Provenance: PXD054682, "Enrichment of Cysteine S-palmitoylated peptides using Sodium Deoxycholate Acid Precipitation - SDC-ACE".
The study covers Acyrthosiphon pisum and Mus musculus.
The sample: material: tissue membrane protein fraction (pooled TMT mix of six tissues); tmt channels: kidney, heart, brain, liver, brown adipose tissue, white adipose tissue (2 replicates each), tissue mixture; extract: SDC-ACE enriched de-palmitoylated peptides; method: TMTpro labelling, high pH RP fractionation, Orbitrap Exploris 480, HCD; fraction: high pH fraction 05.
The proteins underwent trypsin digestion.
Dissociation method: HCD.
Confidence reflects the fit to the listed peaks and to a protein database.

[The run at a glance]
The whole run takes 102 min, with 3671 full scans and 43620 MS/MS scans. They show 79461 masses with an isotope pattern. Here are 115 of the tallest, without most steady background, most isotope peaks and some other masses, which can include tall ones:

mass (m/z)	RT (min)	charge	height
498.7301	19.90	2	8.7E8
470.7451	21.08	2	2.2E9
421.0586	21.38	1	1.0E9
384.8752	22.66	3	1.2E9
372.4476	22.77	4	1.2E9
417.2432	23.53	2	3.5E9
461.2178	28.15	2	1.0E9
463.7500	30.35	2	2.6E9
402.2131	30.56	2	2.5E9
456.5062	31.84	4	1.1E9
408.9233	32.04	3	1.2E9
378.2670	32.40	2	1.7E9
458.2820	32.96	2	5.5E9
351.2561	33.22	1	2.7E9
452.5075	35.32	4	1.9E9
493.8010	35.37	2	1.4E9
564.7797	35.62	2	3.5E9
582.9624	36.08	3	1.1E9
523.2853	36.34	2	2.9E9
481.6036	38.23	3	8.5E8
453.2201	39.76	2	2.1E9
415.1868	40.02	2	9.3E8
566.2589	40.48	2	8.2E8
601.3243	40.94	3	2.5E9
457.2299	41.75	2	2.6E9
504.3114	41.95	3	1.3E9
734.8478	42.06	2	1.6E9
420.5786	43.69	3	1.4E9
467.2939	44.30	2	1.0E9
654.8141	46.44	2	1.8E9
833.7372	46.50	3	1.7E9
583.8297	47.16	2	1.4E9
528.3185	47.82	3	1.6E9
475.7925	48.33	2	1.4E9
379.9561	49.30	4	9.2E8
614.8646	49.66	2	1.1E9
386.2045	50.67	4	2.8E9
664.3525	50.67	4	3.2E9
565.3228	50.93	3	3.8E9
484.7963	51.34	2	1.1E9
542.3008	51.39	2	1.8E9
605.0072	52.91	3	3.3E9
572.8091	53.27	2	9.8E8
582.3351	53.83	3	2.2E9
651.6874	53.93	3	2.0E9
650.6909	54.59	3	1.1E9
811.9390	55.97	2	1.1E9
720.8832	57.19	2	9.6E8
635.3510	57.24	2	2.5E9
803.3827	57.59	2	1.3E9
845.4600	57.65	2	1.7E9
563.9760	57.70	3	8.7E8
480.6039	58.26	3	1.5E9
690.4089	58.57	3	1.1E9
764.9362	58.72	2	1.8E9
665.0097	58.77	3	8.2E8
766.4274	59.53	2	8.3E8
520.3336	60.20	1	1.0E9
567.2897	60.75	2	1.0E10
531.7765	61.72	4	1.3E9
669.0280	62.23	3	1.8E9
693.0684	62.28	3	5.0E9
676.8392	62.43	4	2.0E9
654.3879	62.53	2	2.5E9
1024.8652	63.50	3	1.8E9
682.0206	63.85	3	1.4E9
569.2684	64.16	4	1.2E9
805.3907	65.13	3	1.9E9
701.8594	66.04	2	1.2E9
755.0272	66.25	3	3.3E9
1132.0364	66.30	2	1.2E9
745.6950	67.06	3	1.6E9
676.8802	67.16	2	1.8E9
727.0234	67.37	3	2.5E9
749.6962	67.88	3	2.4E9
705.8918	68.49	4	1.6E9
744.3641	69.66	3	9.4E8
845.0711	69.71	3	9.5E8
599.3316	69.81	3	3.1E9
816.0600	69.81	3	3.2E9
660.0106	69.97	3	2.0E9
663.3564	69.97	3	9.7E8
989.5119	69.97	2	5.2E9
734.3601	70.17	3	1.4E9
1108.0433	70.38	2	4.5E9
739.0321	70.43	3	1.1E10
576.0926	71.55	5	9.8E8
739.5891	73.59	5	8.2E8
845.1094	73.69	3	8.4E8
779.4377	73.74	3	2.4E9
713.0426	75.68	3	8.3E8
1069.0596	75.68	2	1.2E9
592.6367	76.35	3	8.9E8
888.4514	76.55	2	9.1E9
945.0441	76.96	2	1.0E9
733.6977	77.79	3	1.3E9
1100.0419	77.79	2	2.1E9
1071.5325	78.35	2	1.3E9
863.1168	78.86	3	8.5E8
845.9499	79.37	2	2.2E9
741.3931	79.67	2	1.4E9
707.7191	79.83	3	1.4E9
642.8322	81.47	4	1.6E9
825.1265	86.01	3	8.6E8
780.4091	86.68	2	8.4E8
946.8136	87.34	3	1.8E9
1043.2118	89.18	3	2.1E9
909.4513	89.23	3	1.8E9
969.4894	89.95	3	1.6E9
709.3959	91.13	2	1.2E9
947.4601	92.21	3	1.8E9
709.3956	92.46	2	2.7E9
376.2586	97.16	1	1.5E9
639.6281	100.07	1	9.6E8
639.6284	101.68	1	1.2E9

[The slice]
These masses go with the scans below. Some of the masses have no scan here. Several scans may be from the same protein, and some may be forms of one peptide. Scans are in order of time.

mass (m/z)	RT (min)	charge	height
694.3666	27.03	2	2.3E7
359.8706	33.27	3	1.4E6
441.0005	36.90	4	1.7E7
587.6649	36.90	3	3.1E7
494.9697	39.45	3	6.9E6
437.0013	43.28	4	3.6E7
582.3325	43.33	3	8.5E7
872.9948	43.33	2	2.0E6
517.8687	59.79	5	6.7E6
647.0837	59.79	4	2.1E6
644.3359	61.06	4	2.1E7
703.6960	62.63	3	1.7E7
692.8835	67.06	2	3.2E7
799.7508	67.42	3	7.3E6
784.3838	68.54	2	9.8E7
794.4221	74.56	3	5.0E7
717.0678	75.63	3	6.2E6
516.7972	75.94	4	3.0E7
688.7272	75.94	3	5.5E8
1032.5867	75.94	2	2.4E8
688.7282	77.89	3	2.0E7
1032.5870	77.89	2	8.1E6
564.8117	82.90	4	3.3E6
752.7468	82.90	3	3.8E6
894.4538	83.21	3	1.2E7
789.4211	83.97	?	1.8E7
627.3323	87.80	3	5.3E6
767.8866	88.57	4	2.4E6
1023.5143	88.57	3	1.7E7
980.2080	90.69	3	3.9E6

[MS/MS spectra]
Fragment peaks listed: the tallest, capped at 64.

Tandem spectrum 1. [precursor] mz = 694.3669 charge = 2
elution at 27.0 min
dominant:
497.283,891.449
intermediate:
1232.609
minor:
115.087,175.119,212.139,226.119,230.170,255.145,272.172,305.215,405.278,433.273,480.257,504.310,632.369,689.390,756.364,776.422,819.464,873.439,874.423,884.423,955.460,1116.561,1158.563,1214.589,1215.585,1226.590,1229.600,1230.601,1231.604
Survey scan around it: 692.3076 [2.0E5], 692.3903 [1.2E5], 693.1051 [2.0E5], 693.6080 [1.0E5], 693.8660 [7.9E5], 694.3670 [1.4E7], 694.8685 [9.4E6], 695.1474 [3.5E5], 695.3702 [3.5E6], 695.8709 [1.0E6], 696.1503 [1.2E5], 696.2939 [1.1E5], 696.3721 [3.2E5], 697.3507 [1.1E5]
Labelled peaks:
175.119 → y1 +R
272.172 → y2 +P
497.283 → y4 +PQ
756.364 → y7 +GSD
884.423 → y8 +Q
955.460 → y9 +A
433.273 → b1 +[+304.2071]-Q
504.310 → b2 +A
632.369 → b3 +Q
689.390 → b4 +G
776.422 → b5 +S
891.449 → b6 +D
1116.561 → b8 +PQ
255.145 → y2-NH3
480.257 → y4-NH3
873.439 → b6-H2O
874.423 → b6-NH3
405.278 → a1
226.119 → internal-PQ
305.215 → intact tag
Assignment: [+304.2071]-QAQGSDPQPR
Match probability: 0.99

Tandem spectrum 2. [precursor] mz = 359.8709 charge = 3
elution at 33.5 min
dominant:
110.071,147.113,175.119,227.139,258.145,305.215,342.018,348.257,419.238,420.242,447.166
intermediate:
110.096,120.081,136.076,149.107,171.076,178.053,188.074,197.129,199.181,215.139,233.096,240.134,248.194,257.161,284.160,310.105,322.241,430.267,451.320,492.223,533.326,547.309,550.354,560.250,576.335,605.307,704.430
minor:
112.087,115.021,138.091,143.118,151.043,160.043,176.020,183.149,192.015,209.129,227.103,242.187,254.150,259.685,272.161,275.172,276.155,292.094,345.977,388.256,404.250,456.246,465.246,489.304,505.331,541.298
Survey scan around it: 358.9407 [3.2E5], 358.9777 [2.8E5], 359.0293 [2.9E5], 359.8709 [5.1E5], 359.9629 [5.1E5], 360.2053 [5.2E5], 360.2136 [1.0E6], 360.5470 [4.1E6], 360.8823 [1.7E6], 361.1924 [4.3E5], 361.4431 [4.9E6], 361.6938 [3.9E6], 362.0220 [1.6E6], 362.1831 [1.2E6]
Labelled peaks: -
Assignment: unassigned

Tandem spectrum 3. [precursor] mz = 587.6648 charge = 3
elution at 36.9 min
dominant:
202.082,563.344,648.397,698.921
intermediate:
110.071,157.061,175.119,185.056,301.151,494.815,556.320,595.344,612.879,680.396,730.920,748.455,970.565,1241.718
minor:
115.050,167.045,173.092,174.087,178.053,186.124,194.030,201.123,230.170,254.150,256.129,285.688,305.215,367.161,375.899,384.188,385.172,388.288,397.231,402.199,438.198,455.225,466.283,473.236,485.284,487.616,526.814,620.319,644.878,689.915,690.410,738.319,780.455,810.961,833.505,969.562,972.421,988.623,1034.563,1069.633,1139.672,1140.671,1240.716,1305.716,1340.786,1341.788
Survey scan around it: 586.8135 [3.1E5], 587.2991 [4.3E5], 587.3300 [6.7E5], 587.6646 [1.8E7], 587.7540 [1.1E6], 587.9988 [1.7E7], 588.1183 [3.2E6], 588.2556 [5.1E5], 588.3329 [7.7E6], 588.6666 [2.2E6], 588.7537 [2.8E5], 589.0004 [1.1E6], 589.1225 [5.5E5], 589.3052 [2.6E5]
Labelled peaks:
175.119 → y1 +R
620.319 → y5
526.814 → y6++ +K[+304.2071]
595.344 → y7++ +H
644.878 → y8++ +V
680.396 → y9++ +A
730.920 → y10++ +T
487.616 → y10+++
780.455 → y11++ +V
202.082 → b2 +SN
301.151 → b3 +V
402.199 → b4 +T
473.236 → b5 +A
485.284 → y4-CH4SO
556.320 → y5-CH4SO
988.623 → y6-CH4SO
494.815 → y6-CH4SO++
563.344 → y7-CH4SO++
612.879 → y8-CH4SO++
648.397 → y9-CH4SO++
698.921 → y10-CH4SO++
748.455 → y11-CH4SO++
185.056 → b2-NH3
384.188 → b4-H2O
385.172 → b4-NH3
455.225 → b5-H2O
174.087 → a2
110.071 → immonium H
305.215 → intact tag
Assignment: SNVTAVHK[+304.2071]ANIM[+15.9949]R
Match probability: 0.99

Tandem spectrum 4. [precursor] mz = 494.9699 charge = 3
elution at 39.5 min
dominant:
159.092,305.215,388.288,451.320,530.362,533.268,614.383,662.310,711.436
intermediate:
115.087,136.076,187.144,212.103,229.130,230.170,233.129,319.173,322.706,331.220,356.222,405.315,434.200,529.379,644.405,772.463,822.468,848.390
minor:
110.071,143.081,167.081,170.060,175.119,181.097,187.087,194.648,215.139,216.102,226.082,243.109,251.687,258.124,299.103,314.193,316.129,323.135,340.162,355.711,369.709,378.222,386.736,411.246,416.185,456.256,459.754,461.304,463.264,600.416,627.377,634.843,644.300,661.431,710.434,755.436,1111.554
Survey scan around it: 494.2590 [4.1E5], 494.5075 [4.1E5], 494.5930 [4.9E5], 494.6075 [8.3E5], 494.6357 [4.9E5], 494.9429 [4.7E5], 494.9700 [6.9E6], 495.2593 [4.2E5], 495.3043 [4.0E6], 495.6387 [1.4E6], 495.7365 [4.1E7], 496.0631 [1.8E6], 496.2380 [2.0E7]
Labelled peaks:
451.320 → y1 +K[+304.2071]
614.383 → y2 +Y
711.436 → y3 +P
356.222 → y3++
530.362 → b2 +K[+304.2071]P
644.405 → b3 +N
322.706 → b3++
772.463 → b4 +Q
386.736 → b4++
822.468 → y4-NH3
627.377 → b3-NH3
314.193 → b3-NH3++
755.436 → b4-NH3
378.222 → b4-NH3++
405.315 → a1
340.162 → internal-PNQ
136.076 → immonium Y
305.215 → intact tag
Assignment: K[+304.2071]PNQPYK[+304.2071]
Match probability: 0.65

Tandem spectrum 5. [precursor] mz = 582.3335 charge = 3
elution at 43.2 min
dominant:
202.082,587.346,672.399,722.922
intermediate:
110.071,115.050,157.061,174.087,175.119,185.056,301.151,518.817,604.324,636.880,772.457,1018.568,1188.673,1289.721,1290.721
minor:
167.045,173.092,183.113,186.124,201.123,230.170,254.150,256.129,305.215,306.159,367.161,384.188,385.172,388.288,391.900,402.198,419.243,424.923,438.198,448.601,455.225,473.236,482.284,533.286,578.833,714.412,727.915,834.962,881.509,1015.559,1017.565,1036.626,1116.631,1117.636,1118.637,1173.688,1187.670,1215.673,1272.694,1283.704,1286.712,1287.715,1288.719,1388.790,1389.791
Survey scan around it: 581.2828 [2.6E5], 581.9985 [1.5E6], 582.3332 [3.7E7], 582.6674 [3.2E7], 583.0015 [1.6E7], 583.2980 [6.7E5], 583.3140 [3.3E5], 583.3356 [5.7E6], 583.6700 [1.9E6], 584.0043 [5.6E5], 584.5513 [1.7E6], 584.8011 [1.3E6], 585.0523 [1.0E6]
Against scan 3, the neutral mass is about 15.99 Da lighter. Shared peaks include that scan's b2, b3, b4, b5 and y1. Shifted by that mass, divided by the ion's charge: scan 3's y5 to 604.324, y6++ to 518.817, y7++ to 587.346, y8++ to 636.880, y9++ to 672.399.
Labelled peaks:
175.119 → y1 +R
306.159 → y2 +M
419.243 → y3 +I
533.286 → y4 +N
604.324 → y5 +A
1036.626 → y6 +K[+304.2071]
518.817 → y6++
1173.688 → y7 +H
587.346 → y7++
636.880 → y8++ +V
672.399 → y9++ +A
722.922 → y10++ +T
482.284 → y10+++
772.457 → y11++ +V
202.082 → b2 +SN
301.151 → b3 +V
402.198 → b4 +T
473.236 → b5 +A
578.833 → y7-NH3++
714.412 → y10-NH3++
185.056 → b2-NH3
384.188 → b4-H2O
385.172 → b4-NH3
455.225 → b5-H2O
174.087 → a2
173.092 → internal-TA
183.113 → internal-VT-H2O
201.123 → internal-VT
110.071 → immonium H
305.215 → intact tag
Assignment: SNVTAVHK[+304.2071]ANIMR
Match probability: 0.99

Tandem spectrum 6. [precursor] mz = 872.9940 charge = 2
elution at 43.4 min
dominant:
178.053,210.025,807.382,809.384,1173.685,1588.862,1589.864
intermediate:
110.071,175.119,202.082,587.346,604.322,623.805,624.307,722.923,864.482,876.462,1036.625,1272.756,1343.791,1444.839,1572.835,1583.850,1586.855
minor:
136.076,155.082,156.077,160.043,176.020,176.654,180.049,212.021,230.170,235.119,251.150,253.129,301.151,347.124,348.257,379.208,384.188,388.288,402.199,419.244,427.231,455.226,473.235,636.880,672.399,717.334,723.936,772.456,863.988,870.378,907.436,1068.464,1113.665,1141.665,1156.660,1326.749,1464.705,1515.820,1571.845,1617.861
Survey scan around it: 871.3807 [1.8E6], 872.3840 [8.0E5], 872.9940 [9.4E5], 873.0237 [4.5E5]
The same neutral mass as scan 5, in a different charge state and at about the same time. The peaks in common include that scan's y5, y6, y7, y7++, y8++, y9++, y10++ and y11++.
Labelled peaks:
175.119 → y1 +R
419.244 → y3 +IM
604.322 → y5 +AN
1036.625 → y6 +K[+304.2071]
1173.685 → y7 +H
587.346 → y7++
1272.756 → y8 +V
636.880 → y8++
1343.791 → y9 +A
672.399 → y9++
1444.839 → y10 +T
722.923 → y10++
772.456 → y11++ +V
202.082 → b2 +SN
301.151 → b3 +V
402.199 → b4 +T
473.235 → b5 +A
1141.665 → b8 +VHK[+304.2071]
1326.749 → b10 +AN
1156.660 → y7-NH3
384.188 → b4-H2O
455.226 → b5-H2O
1113.665 → a8
863.988 → parent-H2O++
864.482 → parent-NH3++
110.071 → immonium H
Assignment: SNVTAVHK[+304.2071]ANIMR
Match probability: 0.99

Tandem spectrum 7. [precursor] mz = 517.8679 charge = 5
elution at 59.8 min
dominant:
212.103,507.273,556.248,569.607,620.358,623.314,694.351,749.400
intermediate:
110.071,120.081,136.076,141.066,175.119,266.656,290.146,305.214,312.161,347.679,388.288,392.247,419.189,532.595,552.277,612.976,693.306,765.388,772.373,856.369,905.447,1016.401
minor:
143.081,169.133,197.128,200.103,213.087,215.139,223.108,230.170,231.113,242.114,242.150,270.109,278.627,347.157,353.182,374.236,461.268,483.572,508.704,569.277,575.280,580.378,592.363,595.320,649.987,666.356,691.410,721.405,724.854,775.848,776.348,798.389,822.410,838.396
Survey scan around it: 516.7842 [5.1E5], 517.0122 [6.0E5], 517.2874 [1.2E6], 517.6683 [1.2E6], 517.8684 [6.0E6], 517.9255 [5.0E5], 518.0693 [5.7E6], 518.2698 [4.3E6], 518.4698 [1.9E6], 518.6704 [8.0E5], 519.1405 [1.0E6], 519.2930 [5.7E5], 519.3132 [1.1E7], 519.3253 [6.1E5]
Labelled peaks:
175.119 → y1 +R
290.146 → y2 +D
419.189 → y3 +E
556.248 → y4 +H
278.627 → y4++
693.306 → y5 +H
347.157 → y5++
856.369 → y6 +Y
1016.401 → y7 +C[+57.0215]
508.704 → y7++
724.854 → y8++ +K[+304.2071]
483.572 → y8+++
798.389 → y9++ +F
532.595 → y9+++
575.280 → y10+++ +Q
612.976 → y11+++ +L
392.247 → b1 +[+304.2071]-S
507.273 → b2 +D
620.358 → b3 +L
749.400 → b4 +E
592.363 → a3
721.405 → a4
242.150 → internal-LQ
580.378 → internal-FK[+304.2071]
110.071 → immonium H
120.081 → immonium F
136.076 → immonium Y
305.214 → intact tag
Assignment: [+304.2071]-SDLELQFK[+304.2071]C[+57.0215]YHHEDR
Match probability: 0.99

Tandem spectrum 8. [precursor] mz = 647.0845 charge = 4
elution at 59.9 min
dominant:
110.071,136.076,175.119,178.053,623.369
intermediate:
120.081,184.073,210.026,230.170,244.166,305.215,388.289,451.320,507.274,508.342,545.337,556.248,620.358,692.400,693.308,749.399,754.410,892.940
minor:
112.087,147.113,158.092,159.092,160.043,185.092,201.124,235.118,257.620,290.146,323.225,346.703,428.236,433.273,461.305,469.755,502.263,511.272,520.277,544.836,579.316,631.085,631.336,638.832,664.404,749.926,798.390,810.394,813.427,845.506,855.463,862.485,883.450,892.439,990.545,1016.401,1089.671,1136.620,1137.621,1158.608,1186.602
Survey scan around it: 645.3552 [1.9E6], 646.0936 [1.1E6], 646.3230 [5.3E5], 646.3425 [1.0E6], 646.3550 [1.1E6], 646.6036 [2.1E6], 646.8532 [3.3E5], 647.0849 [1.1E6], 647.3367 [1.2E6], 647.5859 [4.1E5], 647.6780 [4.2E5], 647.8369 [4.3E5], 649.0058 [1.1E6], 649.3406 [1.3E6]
The same neutral mass as scan 7, at another charge and at about the same time. Shared peaks include scan 7's b3, b4, y1, y2, y4, y5, y7 and y9++.
Labelled peaks:
175.119 → y1 +R
290.146 → y2 +D
556.248 → y4 +HE
693.308 → y5 +H
1016.401 → y7 +C[+57.0215]Y
798.390 → y9++ +FK[+304.2071]
507.274 → b2 +[+304.2071]-SD
620.358 → b3 +L
749.399 → b4 +E
862.485 → b5 +L
990.545 → b6 +Q
1137.621 → b7 +F
158.092 → y1-NH3
110.071 → immonium H
112.087 → immonium R-NH3
120.081 → immonium F
136.076 → immonium Y
305.215 → intact tag
Assignment: [+304.2071]-SDLELQFK[+304.2071]C[+57.0215]YHHEDR
Match probability: 0.99

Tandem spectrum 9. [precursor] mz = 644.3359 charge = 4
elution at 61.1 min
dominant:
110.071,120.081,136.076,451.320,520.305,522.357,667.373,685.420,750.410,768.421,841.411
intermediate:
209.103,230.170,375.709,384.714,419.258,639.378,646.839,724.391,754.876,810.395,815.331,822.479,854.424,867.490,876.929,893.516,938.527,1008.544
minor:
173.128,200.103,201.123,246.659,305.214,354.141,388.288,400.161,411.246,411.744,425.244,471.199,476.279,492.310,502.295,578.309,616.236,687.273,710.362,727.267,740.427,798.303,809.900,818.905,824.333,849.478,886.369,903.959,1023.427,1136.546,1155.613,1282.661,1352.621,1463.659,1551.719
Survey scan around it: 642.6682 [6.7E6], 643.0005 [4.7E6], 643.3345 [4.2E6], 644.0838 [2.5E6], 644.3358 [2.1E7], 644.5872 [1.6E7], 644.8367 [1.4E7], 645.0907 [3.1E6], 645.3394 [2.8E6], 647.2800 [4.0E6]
Labelled peaks:
451.320 → y1 +K[+304.2071]
522.357 → y2 +A
685.420 → y3 +Y
822.479 → y4 +H
411.744 → y4++
893.516 → y5 +A
1008.544 → y6 +D
1155.613 → y7 +F
578.309 → y7++
646.839 → y8++ +H
754.876 → y10++ +SE
818.905 → y11++ +Q
854.424 → y12++ +A
903.959 → y13++ +V
419.258 → b1 +[+304.2071]-N
520.305 → b2 +T
667.373 → b3 +F
768.421 → b4 +T
867.490 → b5 +V
938.527 → b6 +A
1282.661 → b9 +QSE
710.362 → b10++ +H
841.411 → b12++ +FD
876.929 → b13++ +A
809.900 → y11-H2O++
810.395 → y11-NH3++
502.295 → b2-H2O
750.410 → b4-H2O
849.478 → b5-H2O
492.310 → a2
639.378 → a3
740.427 → a4
173.128 → internal-TV-CO
200.103 → internal-AQ
201.123 → internal-TV
209.103 → internal-AH
354.141 → internal-SEH
400.161 → internal-HFD
471.199 → internal-HFDA
110.071 → immonium H
120.081 → immonium F
136.076 → immonium Y
305.214 → intact tag
Assignment: [+304.2071]-NTFTVAQSEHFDAHYAK[+304.2071]
Match probability: 0.99

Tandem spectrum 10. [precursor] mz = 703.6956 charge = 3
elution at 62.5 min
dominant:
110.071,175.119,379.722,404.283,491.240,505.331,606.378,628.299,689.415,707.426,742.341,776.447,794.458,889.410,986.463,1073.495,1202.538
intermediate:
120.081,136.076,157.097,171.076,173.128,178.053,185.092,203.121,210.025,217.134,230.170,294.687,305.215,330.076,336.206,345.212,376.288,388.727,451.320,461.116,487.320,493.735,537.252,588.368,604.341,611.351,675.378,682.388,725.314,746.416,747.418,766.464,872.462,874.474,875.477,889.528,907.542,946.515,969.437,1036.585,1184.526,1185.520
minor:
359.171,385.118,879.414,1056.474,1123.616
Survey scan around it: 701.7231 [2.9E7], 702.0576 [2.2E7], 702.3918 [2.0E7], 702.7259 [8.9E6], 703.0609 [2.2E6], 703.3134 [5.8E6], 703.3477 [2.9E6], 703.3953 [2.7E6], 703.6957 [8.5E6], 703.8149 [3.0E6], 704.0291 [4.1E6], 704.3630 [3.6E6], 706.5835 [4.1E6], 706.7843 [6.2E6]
Labelled peaks:
175.119 → y1 +R
491.240 → y4 +GC[+57.0215]V
628.299 → y5 +H
742.341 → y6 +N
889.410 → y7 +F
986.463 → y8 +P
493.735 → y8++
1073.495 → y9 +S
537.252 → y9++
1202.538 → y10 +E
404.283 → b1 +[+304.2071]-V
505.331 → b2 +T
606.378 → b3 +T
707.426 → b4 +T
794.458 → b5 +S
907.542 → b6 +I
1036.585 → b7 +E
1123.616 → b8 +S
725.314 → y6-NH3
969.437 → y8-NH3
1056.474 → y9-NH3
1184.526 → y10-H2O
1185.520 → y10-NH3
487.320 → b2-H2O
588.368 → b3-H2O
689.415 → b4-H2O
776.447 → b5-H2O
889.528 → b6-H2O
376.288 → a1
766.464 → a5
157.097 → internal-SP-CO
185.092 → internal-SP
359.171 → internal-PFN
110.071 → immonium H
120.081 → immonium F
305.215 → intact tag
Assignment: [+304.2071]-VTTTSIESPFNHGC[+57.0215]VR
Match probability: 0.99

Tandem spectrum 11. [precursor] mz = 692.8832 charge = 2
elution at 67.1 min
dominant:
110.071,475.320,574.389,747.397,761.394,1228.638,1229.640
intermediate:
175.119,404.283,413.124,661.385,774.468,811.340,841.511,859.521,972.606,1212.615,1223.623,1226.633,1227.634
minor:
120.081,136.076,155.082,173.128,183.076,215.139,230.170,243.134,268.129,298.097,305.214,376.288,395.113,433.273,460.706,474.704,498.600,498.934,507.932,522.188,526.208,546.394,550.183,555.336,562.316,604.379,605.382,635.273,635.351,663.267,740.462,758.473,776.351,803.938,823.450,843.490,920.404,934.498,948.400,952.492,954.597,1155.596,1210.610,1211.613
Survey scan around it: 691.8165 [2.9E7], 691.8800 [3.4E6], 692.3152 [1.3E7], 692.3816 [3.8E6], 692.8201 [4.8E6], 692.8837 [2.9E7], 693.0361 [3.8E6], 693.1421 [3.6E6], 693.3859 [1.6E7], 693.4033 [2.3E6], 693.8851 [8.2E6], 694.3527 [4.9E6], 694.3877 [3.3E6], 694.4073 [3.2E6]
Labelled peaks:
175.119 → y1 +R
823.450 → y6
952.492 → y7 +E
433.273 → b1 +[+304.2071]-Q
562.316 → b2 +E
661.385 → b3 +V
774.468 → b4 +L
934.498 → b5 +C[+57.0215]
136.076 → immonium Y
305.214 → intact tag
Assignment: [+304.2071]-QEVLC[+57.0215]LYR
Match probability: 0.90

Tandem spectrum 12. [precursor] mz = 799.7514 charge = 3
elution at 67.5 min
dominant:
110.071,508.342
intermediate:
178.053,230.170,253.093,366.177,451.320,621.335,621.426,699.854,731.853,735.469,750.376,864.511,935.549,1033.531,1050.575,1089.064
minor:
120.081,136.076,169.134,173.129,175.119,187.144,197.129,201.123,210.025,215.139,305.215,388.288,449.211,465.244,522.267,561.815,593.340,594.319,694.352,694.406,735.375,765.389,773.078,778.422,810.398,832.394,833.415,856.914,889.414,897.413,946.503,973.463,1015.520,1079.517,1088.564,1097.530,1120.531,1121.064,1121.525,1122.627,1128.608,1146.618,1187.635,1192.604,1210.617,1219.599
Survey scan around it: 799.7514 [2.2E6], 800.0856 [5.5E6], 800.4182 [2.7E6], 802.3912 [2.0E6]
Labelled peaks:
451.320 → y1 +K[+304.2071]
508.342 → y2 +G
621.426 → y3 +I
735.469 → y4 +N
864.511 → y5 +E
935.549 → y6 +A
1050.575 → y7 +D
1187.635 → y8 +H
594.319 → y8++
465.244 → b1 +[+304.2071]-C[+57.0215]
522.267 → b2 +G
621.335 → b3 +V
750.376 → b4 +E
897.413 → b5 +M[+15.9949]
1097.530 → b7 +LS
1210.617 → b8 +L
731.853 → b10++ +HD
833.415 → b5-CH4SO
946.503 → b6-CH4SO
1033.531 → b7-CH4SO
1079.517 → b7-H2O
1146.618 → b8-CH4SO
1192.604 → b8-H2O
593.340 → a3
778.422 → parent-CH4SO+++
173.129 → internal-LS-CO
201.123 → internal-LS
253.093 → internal-HD
366.177 → internal-LHD
110.071 → immonium H
305.215 → intact tag
Assignment: [+304.2071]-C[+57.0215]GVEM[+15.9949]LSLHDAENIGK[+304.2071]
Match probability: 0.99

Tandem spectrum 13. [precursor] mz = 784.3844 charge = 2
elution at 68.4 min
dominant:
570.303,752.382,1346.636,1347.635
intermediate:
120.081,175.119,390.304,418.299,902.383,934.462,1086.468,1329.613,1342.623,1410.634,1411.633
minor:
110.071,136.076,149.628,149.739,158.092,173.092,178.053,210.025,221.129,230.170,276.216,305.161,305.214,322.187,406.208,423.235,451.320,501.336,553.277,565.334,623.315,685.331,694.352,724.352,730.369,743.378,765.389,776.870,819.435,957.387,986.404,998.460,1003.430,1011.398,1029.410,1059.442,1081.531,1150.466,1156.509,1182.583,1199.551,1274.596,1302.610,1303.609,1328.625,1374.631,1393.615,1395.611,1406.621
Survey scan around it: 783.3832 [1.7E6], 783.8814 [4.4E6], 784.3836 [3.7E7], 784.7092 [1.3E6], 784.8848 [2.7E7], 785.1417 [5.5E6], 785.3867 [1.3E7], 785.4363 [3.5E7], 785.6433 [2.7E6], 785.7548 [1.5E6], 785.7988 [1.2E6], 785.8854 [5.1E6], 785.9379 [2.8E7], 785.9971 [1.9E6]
Labelled peaks:
175.119 → y1 +R
322.187 → y2 +F
423.235 → y3 +T
570.303 → y4 +F
685.331 → y5 +D
902.383 → y7 +GC[+57.0215]
1003.430 → y8 +T
1150.466 → y9 +M[+15.9949]
418.299 → b1 +[+304.2071]-L
565.334 → b2 +M[+15.9949]
998.460 → b6
158.092 → y1-NH3
305.161 → y2-NH3
406.208 → y3-NH3
553.277 → y4-NH3
986.404 → y8-NH3
1086.468 → y9-CH4SO
501.336 → b2-CH4SO
819.435 → b5-CH4SO
934.462 → b6-CH4SO
1081.531 → b7-CH4SO
1182.583 → b8-CH4SO
390.304 → a1
752.382 → parent-CH4SO++
120.081 → immonium F
305.214 → intact tag
Assignment: [+304.2071]-LM[+15.9949]TGC[+57.0215]DFTFR
Match probability: 0.50
Competing matches: [+304.2071]-IM[+15.9949]TGC[+57.0215]DFTFR (0.50)

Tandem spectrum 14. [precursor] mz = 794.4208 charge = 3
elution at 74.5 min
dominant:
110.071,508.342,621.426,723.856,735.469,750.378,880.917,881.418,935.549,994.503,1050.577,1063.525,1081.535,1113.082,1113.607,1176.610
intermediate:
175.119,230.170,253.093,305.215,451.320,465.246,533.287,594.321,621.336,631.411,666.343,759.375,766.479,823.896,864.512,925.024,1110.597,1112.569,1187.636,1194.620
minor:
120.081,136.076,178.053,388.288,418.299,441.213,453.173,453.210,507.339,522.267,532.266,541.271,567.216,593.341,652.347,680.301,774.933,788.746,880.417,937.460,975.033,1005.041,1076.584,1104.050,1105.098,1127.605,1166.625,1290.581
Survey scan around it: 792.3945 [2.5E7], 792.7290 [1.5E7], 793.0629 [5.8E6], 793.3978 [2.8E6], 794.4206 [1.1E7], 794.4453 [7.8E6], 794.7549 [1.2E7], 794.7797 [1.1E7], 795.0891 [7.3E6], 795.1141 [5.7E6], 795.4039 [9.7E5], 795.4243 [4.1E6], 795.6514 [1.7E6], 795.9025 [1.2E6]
Relative to scan 12, the neutral mass is about 15.99 Da lighter. Shared peaks include that scan's y2, y3, y4, y5, y6, y7, y8 and y8++. Moved by the same mass, divided by the ion's charge: scan 12's b5 to 881.418, b7 to 1081.535, b8 to 1194.620, b10++ to 723.856.
Labelled peaks:
451.320 → y1 +K[+304.2071]
508.342 → y2 +G
621.426 → y3 +I
735.469 → y4 +N
864.512 → y5 +E
935.549 → y6 +A
1050.577 → y7 +D
1187.636 → y8 +H
594.321 → y8++
465.246 → b1 +[+304.2071]-C[+57.0215]
522.267 → b2 +G
621.336 → b3 +V
750.378 → b4 +E
881.418 → b5 +M
994.503 → b6 +L
1081.535 → b7 +S
1194.620 → b8 +L
666.343 → b9++ +H
723.856 → b10++ +D
759.375 → b11++ +A
823.896 → b12++ +E
880.917 → b13++ +N
937.460 → b14++ +I
1063.525 → b7-H2O
1176.610 → b8-H2O
593.341 → a3
1166.625 → a8
788.746 → parent-NH3+++
253.093 → internal-HD
453.173 → internal-HDAE
453.210 → internal-SLHD
110.071 → immonium H
305.215 → intact tag
Assignment: [+304.2071]-C[+57.0215]GVEMLSLHDAENIGK[+304.2071]
Match probability: 0.99

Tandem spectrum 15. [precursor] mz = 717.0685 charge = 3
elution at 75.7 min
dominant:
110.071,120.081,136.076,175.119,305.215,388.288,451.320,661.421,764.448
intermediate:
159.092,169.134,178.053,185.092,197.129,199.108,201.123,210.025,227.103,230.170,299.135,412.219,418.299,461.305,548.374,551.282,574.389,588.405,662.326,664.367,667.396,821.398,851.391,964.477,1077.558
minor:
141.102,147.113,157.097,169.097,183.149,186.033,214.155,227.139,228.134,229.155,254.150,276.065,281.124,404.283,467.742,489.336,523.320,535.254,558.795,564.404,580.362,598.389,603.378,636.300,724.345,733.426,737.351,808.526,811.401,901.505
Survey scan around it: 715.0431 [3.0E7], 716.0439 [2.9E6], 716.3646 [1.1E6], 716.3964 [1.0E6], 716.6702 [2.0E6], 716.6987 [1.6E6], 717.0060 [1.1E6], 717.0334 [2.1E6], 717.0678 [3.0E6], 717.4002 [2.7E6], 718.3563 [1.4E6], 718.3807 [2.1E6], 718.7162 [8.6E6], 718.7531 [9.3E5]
Labelled peaks: -
Assignment: not identified

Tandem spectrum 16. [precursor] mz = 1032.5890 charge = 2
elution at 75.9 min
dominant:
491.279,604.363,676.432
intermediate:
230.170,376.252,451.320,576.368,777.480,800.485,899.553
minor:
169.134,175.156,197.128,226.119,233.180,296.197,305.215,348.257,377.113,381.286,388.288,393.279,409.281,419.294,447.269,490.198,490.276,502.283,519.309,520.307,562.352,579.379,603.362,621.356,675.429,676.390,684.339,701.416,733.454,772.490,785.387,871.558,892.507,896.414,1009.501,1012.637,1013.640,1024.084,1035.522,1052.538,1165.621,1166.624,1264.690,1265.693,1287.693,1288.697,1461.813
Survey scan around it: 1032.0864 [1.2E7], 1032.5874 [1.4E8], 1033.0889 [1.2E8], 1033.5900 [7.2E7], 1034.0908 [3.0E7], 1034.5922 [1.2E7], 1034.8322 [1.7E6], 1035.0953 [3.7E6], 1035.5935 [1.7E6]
Labelled peaks:
451.320 → y1 +K[+304.2071]
579.379 → y2 +Q
676.432 → y3 +P
777.480 → y4 +T
892.507 → y5 +D
1052.538 → y6 +C[+57.0215]
1165.621 → y7 +I
1264.690 → y8 +V
376.252 → b1 +[+304.2071]-A
491.279 → b2 +D
604.363 → b3 +I
701.416 → b4 +P
800.485 → b5 +V
899.553 → b6 +V
1012.637 → b7 +I
1287.693 → b9 +C[+57.0215]D
562.352 → y2-NH3
348.257 → a1
576.368 → a3
772.490 → a5
871.558 → a6
169.134 → internal-PV-CO
197.128 → internal-PV
226.119 → internal-PQ
296.197 → internal-PVV
377.113 → internal-C[+57.0215]DT
409.281 → internal-IPVV
490.198 → internal-IC[+57.0215]DT
684.339 → internal-PVVIC[+57.0215]D
305.215 → intact tag
1013.640 → b7 13C
1166.624 → y7 13C
1265.693 → y8 13C
Assignment: [+304.2071]-ADIPVVIC[+57.0215]DTPQK[+304.2071]
Match probability: 0.99

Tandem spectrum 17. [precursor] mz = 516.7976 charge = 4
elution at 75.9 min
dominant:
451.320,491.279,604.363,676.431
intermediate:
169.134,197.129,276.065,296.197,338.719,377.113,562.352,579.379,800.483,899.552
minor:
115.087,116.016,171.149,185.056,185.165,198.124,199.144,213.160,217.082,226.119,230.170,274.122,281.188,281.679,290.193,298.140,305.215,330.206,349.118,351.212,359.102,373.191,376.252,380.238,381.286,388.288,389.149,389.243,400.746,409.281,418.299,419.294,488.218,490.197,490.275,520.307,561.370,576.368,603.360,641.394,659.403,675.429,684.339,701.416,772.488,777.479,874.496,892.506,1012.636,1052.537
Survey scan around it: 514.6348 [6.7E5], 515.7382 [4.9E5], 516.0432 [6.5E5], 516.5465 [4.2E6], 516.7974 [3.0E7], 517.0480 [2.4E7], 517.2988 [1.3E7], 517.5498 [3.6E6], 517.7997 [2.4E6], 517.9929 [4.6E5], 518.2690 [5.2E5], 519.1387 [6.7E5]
The same neutral mass as scan 16, in a different charge state and at about the same time. Recurring here: scan 16's b6, b7, y1, y2, y3, y4, y5 and y6.
Labelled peaks:
451.320 → y1 +K[+304.2071]
579.379 → y2 +Q
290.193 → y2++
676.431 → y3 +P
338.719 → y3++
777.479 → y4 +T
389.243 → y4++
892.506 → y5 +D
1052.537 → y6 +C[+57.0215]
376.252 → b1 +[+304.2071]-A
491.279 → b2 +D
604.363 → b3 +I
701.416 → b4 +P
800.483 → b5 +V
899.552 → b6 +V
1012.636 → b7 +I
561.370 → y2-H2O
562.352 → y2-NH3
281.679 → y2-NH3++
659.403 → y3-NH3
330.206 → y3-NH3++
380.238 → y4-H2O++
874.496 → y5-H2O
576.368 → a3
772.488 → a5
169.134 → internal-PV-CO
171.149 → internal-VV-CO
185.165 → internal-VI-CO
197.129 → internal-PV
198.124 → internal-PQ-CO
199.144 → internal-VV
213.160 → internal-VI
217.082 → internal-DT
226.119 → internal-PQ
274.122 → internal-IC[+57.0215]
276.065 → internal-C[+57.0215]D
296.197 → internal-PVV
359.102 → internal-C[+57.0215]DT-H2O
373.191 → internal-VIC[+57.0215]
377.113 → internal-C[+57.0215]DT
389.149 → internal-IC[+57.0215]D
409.281 → internal-IPVV
488.218 → internal-VIC[+57.0215]D
490.197 → internal-IC[+57.0215]DT
684.339 → internal-PVVIC[+57.0215]D
305.215 → intact tag
Assignment: [+304.2071]-ADIPVVIC[+57.0215]DTPQK[+304.2071]
Match probability: 0.99

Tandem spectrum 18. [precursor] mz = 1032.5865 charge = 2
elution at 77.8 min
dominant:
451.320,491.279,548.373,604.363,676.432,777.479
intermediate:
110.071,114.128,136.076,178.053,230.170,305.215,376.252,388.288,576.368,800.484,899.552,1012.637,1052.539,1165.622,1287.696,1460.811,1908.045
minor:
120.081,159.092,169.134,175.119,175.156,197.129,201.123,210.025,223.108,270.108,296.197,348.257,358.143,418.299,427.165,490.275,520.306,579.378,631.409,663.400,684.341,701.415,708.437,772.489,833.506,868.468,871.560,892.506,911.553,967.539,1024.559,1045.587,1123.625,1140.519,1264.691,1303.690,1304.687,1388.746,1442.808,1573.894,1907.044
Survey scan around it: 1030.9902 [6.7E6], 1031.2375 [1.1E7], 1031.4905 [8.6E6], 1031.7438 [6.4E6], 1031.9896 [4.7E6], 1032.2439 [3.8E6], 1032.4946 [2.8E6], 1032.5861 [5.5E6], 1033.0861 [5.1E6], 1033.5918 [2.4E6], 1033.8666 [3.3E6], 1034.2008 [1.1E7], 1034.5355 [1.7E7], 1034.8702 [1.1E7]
Same neutral mass as scan 17, at another charge, but 2 min later. Shared peaks include scan 17's b6, b7, y1, y2, y3, y4, y5 and y6.
Labelled peaks:
451.320 → y1 +K[+304.2071]
579.378 → y2 +Q
676.432 → y3 +P
777.479 → y4 +T
892.506 → y5 +D
1052.539 → y6 +C[+57.0215]
1165.622 → y7 +I
1264.691 → y8 +V
1460.811 → y10 +PV
1573.894 → y11 +I
376.252 → b1 +[+304.2071]-A
491.279 → b2 +D
604.363 → b3 +I
701.415 → b4 +P
800.484 → b5 +V
899.552 → b6 +V
1012.637 → b7 +I
1287.696 → b9 +C[+57.0215]D
1388.746 → b10 +T
1442.808 → y10-H2O
348.257 → a1
576.368 → a3
772.489 → a5
871.560 → a6
169.134 → internal-PV-CO
197.129 → internal-PV
296.197 → internal-PVV
684.341 → internal-PVVIC[+57.0215]D
305.215 → intact tag
Assignment: [+304.2071]-ADIPVVIC[+57.0215]DTPQK[+304.2071]
Match probability: 0.99

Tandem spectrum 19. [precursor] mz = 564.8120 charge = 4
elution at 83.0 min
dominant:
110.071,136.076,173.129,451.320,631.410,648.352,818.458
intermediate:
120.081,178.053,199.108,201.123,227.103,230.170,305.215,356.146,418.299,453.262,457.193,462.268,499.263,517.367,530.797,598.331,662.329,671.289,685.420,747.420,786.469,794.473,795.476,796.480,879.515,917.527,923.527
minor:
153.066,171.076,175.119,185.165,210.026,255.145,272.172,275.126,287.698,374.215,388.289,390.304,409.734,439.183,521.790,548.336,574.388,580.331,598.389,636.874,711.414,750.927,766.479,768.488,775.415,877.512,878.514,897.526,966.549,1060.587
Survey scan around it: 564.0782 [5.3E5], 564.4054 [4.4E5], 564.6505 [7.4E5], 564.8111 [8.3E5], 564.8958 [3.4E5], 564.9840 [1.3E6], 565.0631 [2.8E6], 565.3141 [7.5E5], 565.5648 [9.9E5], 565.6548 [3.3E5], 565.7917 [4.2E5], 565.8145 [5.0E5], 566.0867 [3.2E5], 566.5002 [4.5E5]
Labelled peaks:
451.320 → y1 +K[+304.2071]
598.389 → y2 +F
685.420 → y3 +S
786.469 → y4 +T
923.527 → y5 +H
462.268 → y5++
1060.587 → y6 +H
530.797 → y6++
580.331 → y7++ +V
636.874 → y8++ +I
750.927 → y10++ +DL
201.123 → b2 +SL
453.262 → y5-H2O++
521.790 → y6-H2O++
173.129 → a2
356.146 → internal-PEE
457.193 → internal-PEET
671.289 → internal-PEETVD
110.071 → immonium H
120.081 → immonium F
305.215 → intact tag
Assignment: SLPEETVDLIVHHTSFK[+304.2071]
Match probability: 0.99

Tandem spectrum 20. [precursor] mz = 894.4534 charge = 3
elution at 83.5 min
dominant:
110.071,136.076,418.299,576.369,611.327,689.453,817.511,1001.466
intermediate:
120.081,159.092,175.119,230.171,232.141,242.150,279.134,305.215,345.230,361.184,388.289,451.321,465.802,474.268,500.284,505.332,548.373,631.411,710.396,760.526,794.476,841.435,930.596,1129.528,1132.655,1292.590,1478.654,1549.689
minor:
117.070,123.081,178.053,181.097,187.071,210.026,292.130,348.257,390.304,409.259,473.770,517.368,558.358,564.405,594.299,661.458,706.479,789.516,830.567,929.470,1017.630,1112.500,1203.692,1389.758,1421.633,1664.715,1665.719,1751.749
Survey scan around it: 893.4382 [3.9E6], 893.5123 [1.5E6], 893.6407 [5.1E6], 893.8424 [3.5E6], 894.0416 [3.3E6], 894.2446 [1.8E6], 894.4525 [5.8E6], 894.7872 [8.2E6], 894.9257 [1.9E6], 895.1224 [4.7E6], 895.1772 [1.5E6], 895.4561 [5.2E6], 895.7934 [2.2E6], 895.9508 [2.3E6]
Labelled peaks:
175.119 → y1 +R
232.141 → y2 +G
361.184 → y3 +E
181.097 → y3++
474.268 → y4 +L
611.327 → y5 +H
710.396 → y6 +V
841.435 → y7 +M
1001.466 → y8 +C[+57.0215]
1129.528 → y9 +Q
1292.590 → y10 +Y
1421.633 → y11 +E
1478.654 → y12 +G
1549.689 → y13 +A
1664.715 → y14 +D
1751.749 → y15 +S
418.299 → b1 +[+304.2071]-I
505.332 → b2 +S
576.369 → b3 +A
689.453 → b4 +L
817.511 → b5 +Q
930.596 → b6 +L
1017.630 → b7 +S
1132.655 → b8 +D
1203.692 → b9 +A
1389.758 → b11 +GE
594.299 → y5-NH3
1112.500 → y9-NH3
558.358 → b3-H2O
390.304 → a1
548.373 → a3
661.458 → a4
789.516 → a5
187.071 → internal-DA
242.150 → internal-LQ
292.130 → internal-YQ
110.071 → immonium H
136.076 → immonium Y
305.215 → intact tag
1665.719 → y14 13C
Assignment: [+304.2071]-ISALQLSDAGEYQC[+57.0215]MVHLEGR
Match probability: 0.99

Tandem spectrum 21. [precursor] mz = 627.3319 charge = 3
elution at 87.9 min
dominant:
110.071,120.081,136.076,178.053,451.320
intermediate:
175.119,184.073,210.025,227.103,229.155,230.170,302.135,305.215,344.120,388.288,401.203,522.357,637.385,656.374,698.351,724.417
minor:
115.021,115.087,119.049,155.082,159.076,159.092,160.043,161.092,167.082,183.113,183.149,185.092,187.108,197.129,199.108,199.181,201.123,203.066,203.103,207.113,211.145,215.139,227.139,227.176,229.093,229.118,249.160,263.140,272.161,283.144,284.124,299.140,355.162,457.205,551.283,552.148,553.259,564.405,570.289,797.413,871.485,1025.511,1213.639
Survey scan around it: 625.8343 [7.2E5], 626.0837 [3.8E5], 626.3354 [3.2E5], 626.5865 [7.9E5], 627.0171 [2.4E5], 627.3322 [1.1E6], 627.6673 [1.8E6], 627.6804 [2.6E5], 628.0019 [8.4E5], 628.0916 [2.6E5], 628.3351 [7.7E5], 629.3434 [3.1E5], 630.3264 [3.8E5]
Labelled peaks:
451.320 → y1 +K[+304.2071]
522.357 → y2 +A
637.385 → y3 +D
724.417 → y4 +S
871.485 → y5 +F
229.093 → b2 +NN
344.120 → b3 +D
457.205 → b4 +L
570.289 → b5 +I
553.259 → b5-NH3
199.181 → internal-LI-CO
201.123 → internal-DL-CO
203.066 → internal-SD
227.176 → internal-LI
229.118 → internal-DL
120.081 → immonium F
136.076 → immonium Y
305.215 → intact tag
Assignment: NNDLILYYFSDAK[+304.2071]
Match probability: 0.99

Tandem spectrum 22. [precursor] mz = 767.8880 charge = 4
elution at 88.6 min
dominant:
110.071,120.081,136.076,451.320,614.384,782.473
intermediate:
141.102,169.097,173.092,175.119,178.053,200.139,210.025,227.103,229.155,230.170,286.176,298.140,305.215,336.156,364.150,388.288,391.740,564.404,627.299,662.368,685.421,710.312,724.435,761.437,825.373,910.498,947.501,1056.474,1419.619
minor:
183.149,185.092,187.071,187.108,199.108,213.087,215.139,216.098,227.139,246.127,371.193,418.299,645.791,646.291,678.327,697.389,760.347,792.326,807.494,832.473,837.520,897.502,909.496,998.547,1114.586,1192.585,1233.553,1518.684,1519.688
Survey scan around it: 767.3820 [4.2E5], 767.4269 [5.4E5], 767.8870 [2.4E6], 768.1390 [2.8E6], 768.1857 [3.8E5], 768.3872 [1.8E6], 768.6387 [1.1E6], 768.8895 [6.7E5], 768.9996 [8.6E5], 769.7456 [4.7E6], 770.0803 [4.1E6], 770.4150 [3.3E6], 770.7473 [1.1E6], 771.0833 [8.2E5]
Labelled peaks:
451.320 → y1 +K[+304.2071]
564.404 → y2 +I
724.435 → y3 +C[+57.0215]
837.520 → y4 +I
418.299 → b1 +[+304.2071]-L
662.368 → b3 +ED
761.437 → b4 +V
832.473 → b5 +A
947.501 → b6 +D
1192.585 → b8 +MN
120.081 → immonium F
136.076 → immonium Y
305.215 → intact tag
Assignment: [+304.2071]-LEDVADMNYFSVNNEGEIC[+57.0215]IK[+304.2071]
Match probability: 0.99

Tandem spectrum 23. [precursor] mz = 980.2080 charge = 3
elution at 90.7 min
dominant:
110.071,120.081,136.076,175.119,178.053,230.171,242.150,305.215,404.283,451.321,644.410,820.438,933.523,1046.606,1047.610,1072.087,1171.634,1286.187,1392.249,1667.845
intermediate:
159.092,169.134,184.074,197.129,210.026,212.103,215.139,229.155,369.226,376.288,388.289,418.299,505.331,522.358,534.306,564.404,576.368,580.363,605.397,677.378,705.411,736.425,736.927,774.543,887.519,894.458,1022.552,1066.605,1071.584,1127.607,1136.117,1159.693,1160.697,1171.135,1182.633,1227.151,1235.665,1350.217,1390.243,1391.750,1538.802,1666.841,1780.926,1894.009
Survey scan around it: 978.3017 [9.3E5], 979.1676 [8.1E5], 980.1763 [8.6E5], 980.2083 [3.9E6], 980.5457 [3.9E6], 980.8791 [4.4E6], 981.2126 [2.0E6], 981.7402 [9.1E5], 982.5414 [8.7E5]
Labelled peaks:
175.119 → y1 +R
1066.605 → y6
1666.841 → y11
404.283 → b1 +[+304.2071]-V
505.331 → b2 +T
576.368 → b3 +A
705.411 → b4 +E
820.438 → b5 +D
933.523 → b6 +L
1046.606 → b7 +I
1159.693 → b8 +L
376.288 → a1
305.215 → intact tag
1047.610 → b7 13C
1160.697 → b8 13C
Assignment: [+304.2071]-VTAEDLILIENELDIK[+304.2071]C[+57.0215]GER
Match probability: 0.99

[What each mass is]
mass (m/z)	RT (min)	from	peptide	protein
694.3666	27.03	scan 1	[+304.2071]-QAQGSDPQPR	Smpd4
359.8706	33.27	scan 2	unknown	-
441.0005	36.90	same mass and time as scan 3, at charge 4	SNVTAVHK[+304.2071]ANIM[+15.9949]R	Idh3a
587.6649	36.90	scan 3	SNVTAVHK[+304.2071]ANIM[+15.9949]R	Idh3a
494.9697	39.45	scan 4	K[+304.2071]PNQPYK[+304.2071] (uncertain)	Acsl5, if the peptide is right
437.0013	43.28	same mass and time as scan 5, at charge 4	SNVTAVHK[+304.2071]ANIMR	Idh3a
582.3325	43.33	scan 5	SNVTAVHK[+304.2071]ANIMR	Idh3a
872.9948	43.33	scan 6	SNVTAVHK[+304.2071]ANIMR	Idh3a
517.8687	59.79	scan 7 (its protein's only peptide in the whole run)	[+304.2071]-SDLELQFK[+304.2071]C[+57.0215]YHHEDR	Zmiz1 (rests on one peptide)
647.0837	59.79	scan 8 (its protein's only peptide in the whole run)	[+304.2071]-SDLELQFK[+304.2071]C[+57.0215]YHHEDR	Zmiz1 (rests on one peptide)
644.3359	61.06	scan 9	[+304.2071]-NTFTVAQSEHFDAHYAK[+304.2071]	Sult1a1
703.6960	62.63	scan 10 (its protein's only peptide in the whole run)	[+304.2071]-VTTTSIESPFNHGC[+57.0215]VR	Zdhhc17 (rests on one peptide)
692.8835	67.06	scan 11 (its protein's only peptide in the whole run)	[+304.2071]-QEVLC[+57.0215]LYR	Lyrm1 (rests on one peptide)
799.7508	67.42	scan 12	[+304.2071]-C[+57.0215]GVEM[+15.9949]LSLHDAENIGK[+304.2071]	Acsl5
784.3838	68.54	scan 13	[+304.2071]-LM[+15.9949]TGC[+57.0215]DFTFR (I or L uncertain)	Sult1a1
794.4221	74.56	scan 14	[+304.2071]-C[+57.0215]GVEMLSLHDAENIGK[+304.2071]	Acsl5
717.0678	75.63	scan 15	unknown	-
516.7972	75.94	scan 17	[+304.2071]-ADIPVVIC[+57.0215]DTPQK[+304.2071]	Acsl5
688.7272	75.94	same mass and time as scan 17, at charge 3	[+304.2071]-ADIPVVIC[+57.0215]DTPQK[+304.2071]	Acsl5
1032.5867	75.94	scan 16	[+304.2071]-ADIPVVIC[+57.0215]DTPQK[+304.2071]	Acsl5
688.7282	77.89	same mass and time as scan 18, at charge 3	[+304.2071]-ADIPVVIC[+57.0215]DTPQK[+304.2071]	Acsl5
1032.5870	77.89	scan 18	[+304.2071]-ADIPVVIC[+57.0215]DTPQK[+304.2071]	Acsl5
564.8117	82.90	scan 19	SLPEETVDLIVHHTSFK[+304.2071]	Sult1a1
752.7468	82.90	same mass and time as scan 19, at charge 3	SLPEETVDLIVHHTSFK[+304.2071]	Sult1a1
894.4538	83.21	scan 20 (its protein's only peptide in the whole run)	[+304.2071]-ISALQLSDAGEYQC[+57.0215]MVHLEGR	Axl (rests on one peptide)
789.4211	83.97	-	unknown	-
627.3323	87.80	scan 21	NNDLILYYFSDAK[+304.2071]	Acsl5
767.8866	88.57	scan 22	[+304.2071]-LEDVADMNYFSVNNEGEIC[+57.0215]IK[+304.2071]	Acsl5
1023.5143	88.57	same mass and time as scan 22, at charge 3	[+304.2071]-LEDVADMNYFSVNNEGEIC[+57.0215]IK[+304.2071]	Acsl5
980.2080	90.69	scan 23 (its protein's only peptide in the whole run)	[+304.2071]-VTAEDLILIENELDIK[+304.2071]C[+57.0215]GER	Mrpl21 (rests on one peptide)

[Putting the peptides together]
- Scans 9, 13 and 19: 3 peptides of Sulfotransferase 1A1 (Sult1a1, P52840). These scans cover residues 210-226 and 262-288 of its 291 residues.
- Scans 12, 14, 16, 17, 18, 21 and 22: 4 peptides of Long-chain-fatty-acid--CoA ligase 5 (Acsl5, Q8JZR0). These scans cover residues 63-75, 178-190, 226-241 and 476-496 of its 683 residues. Scan 4 may belong here too.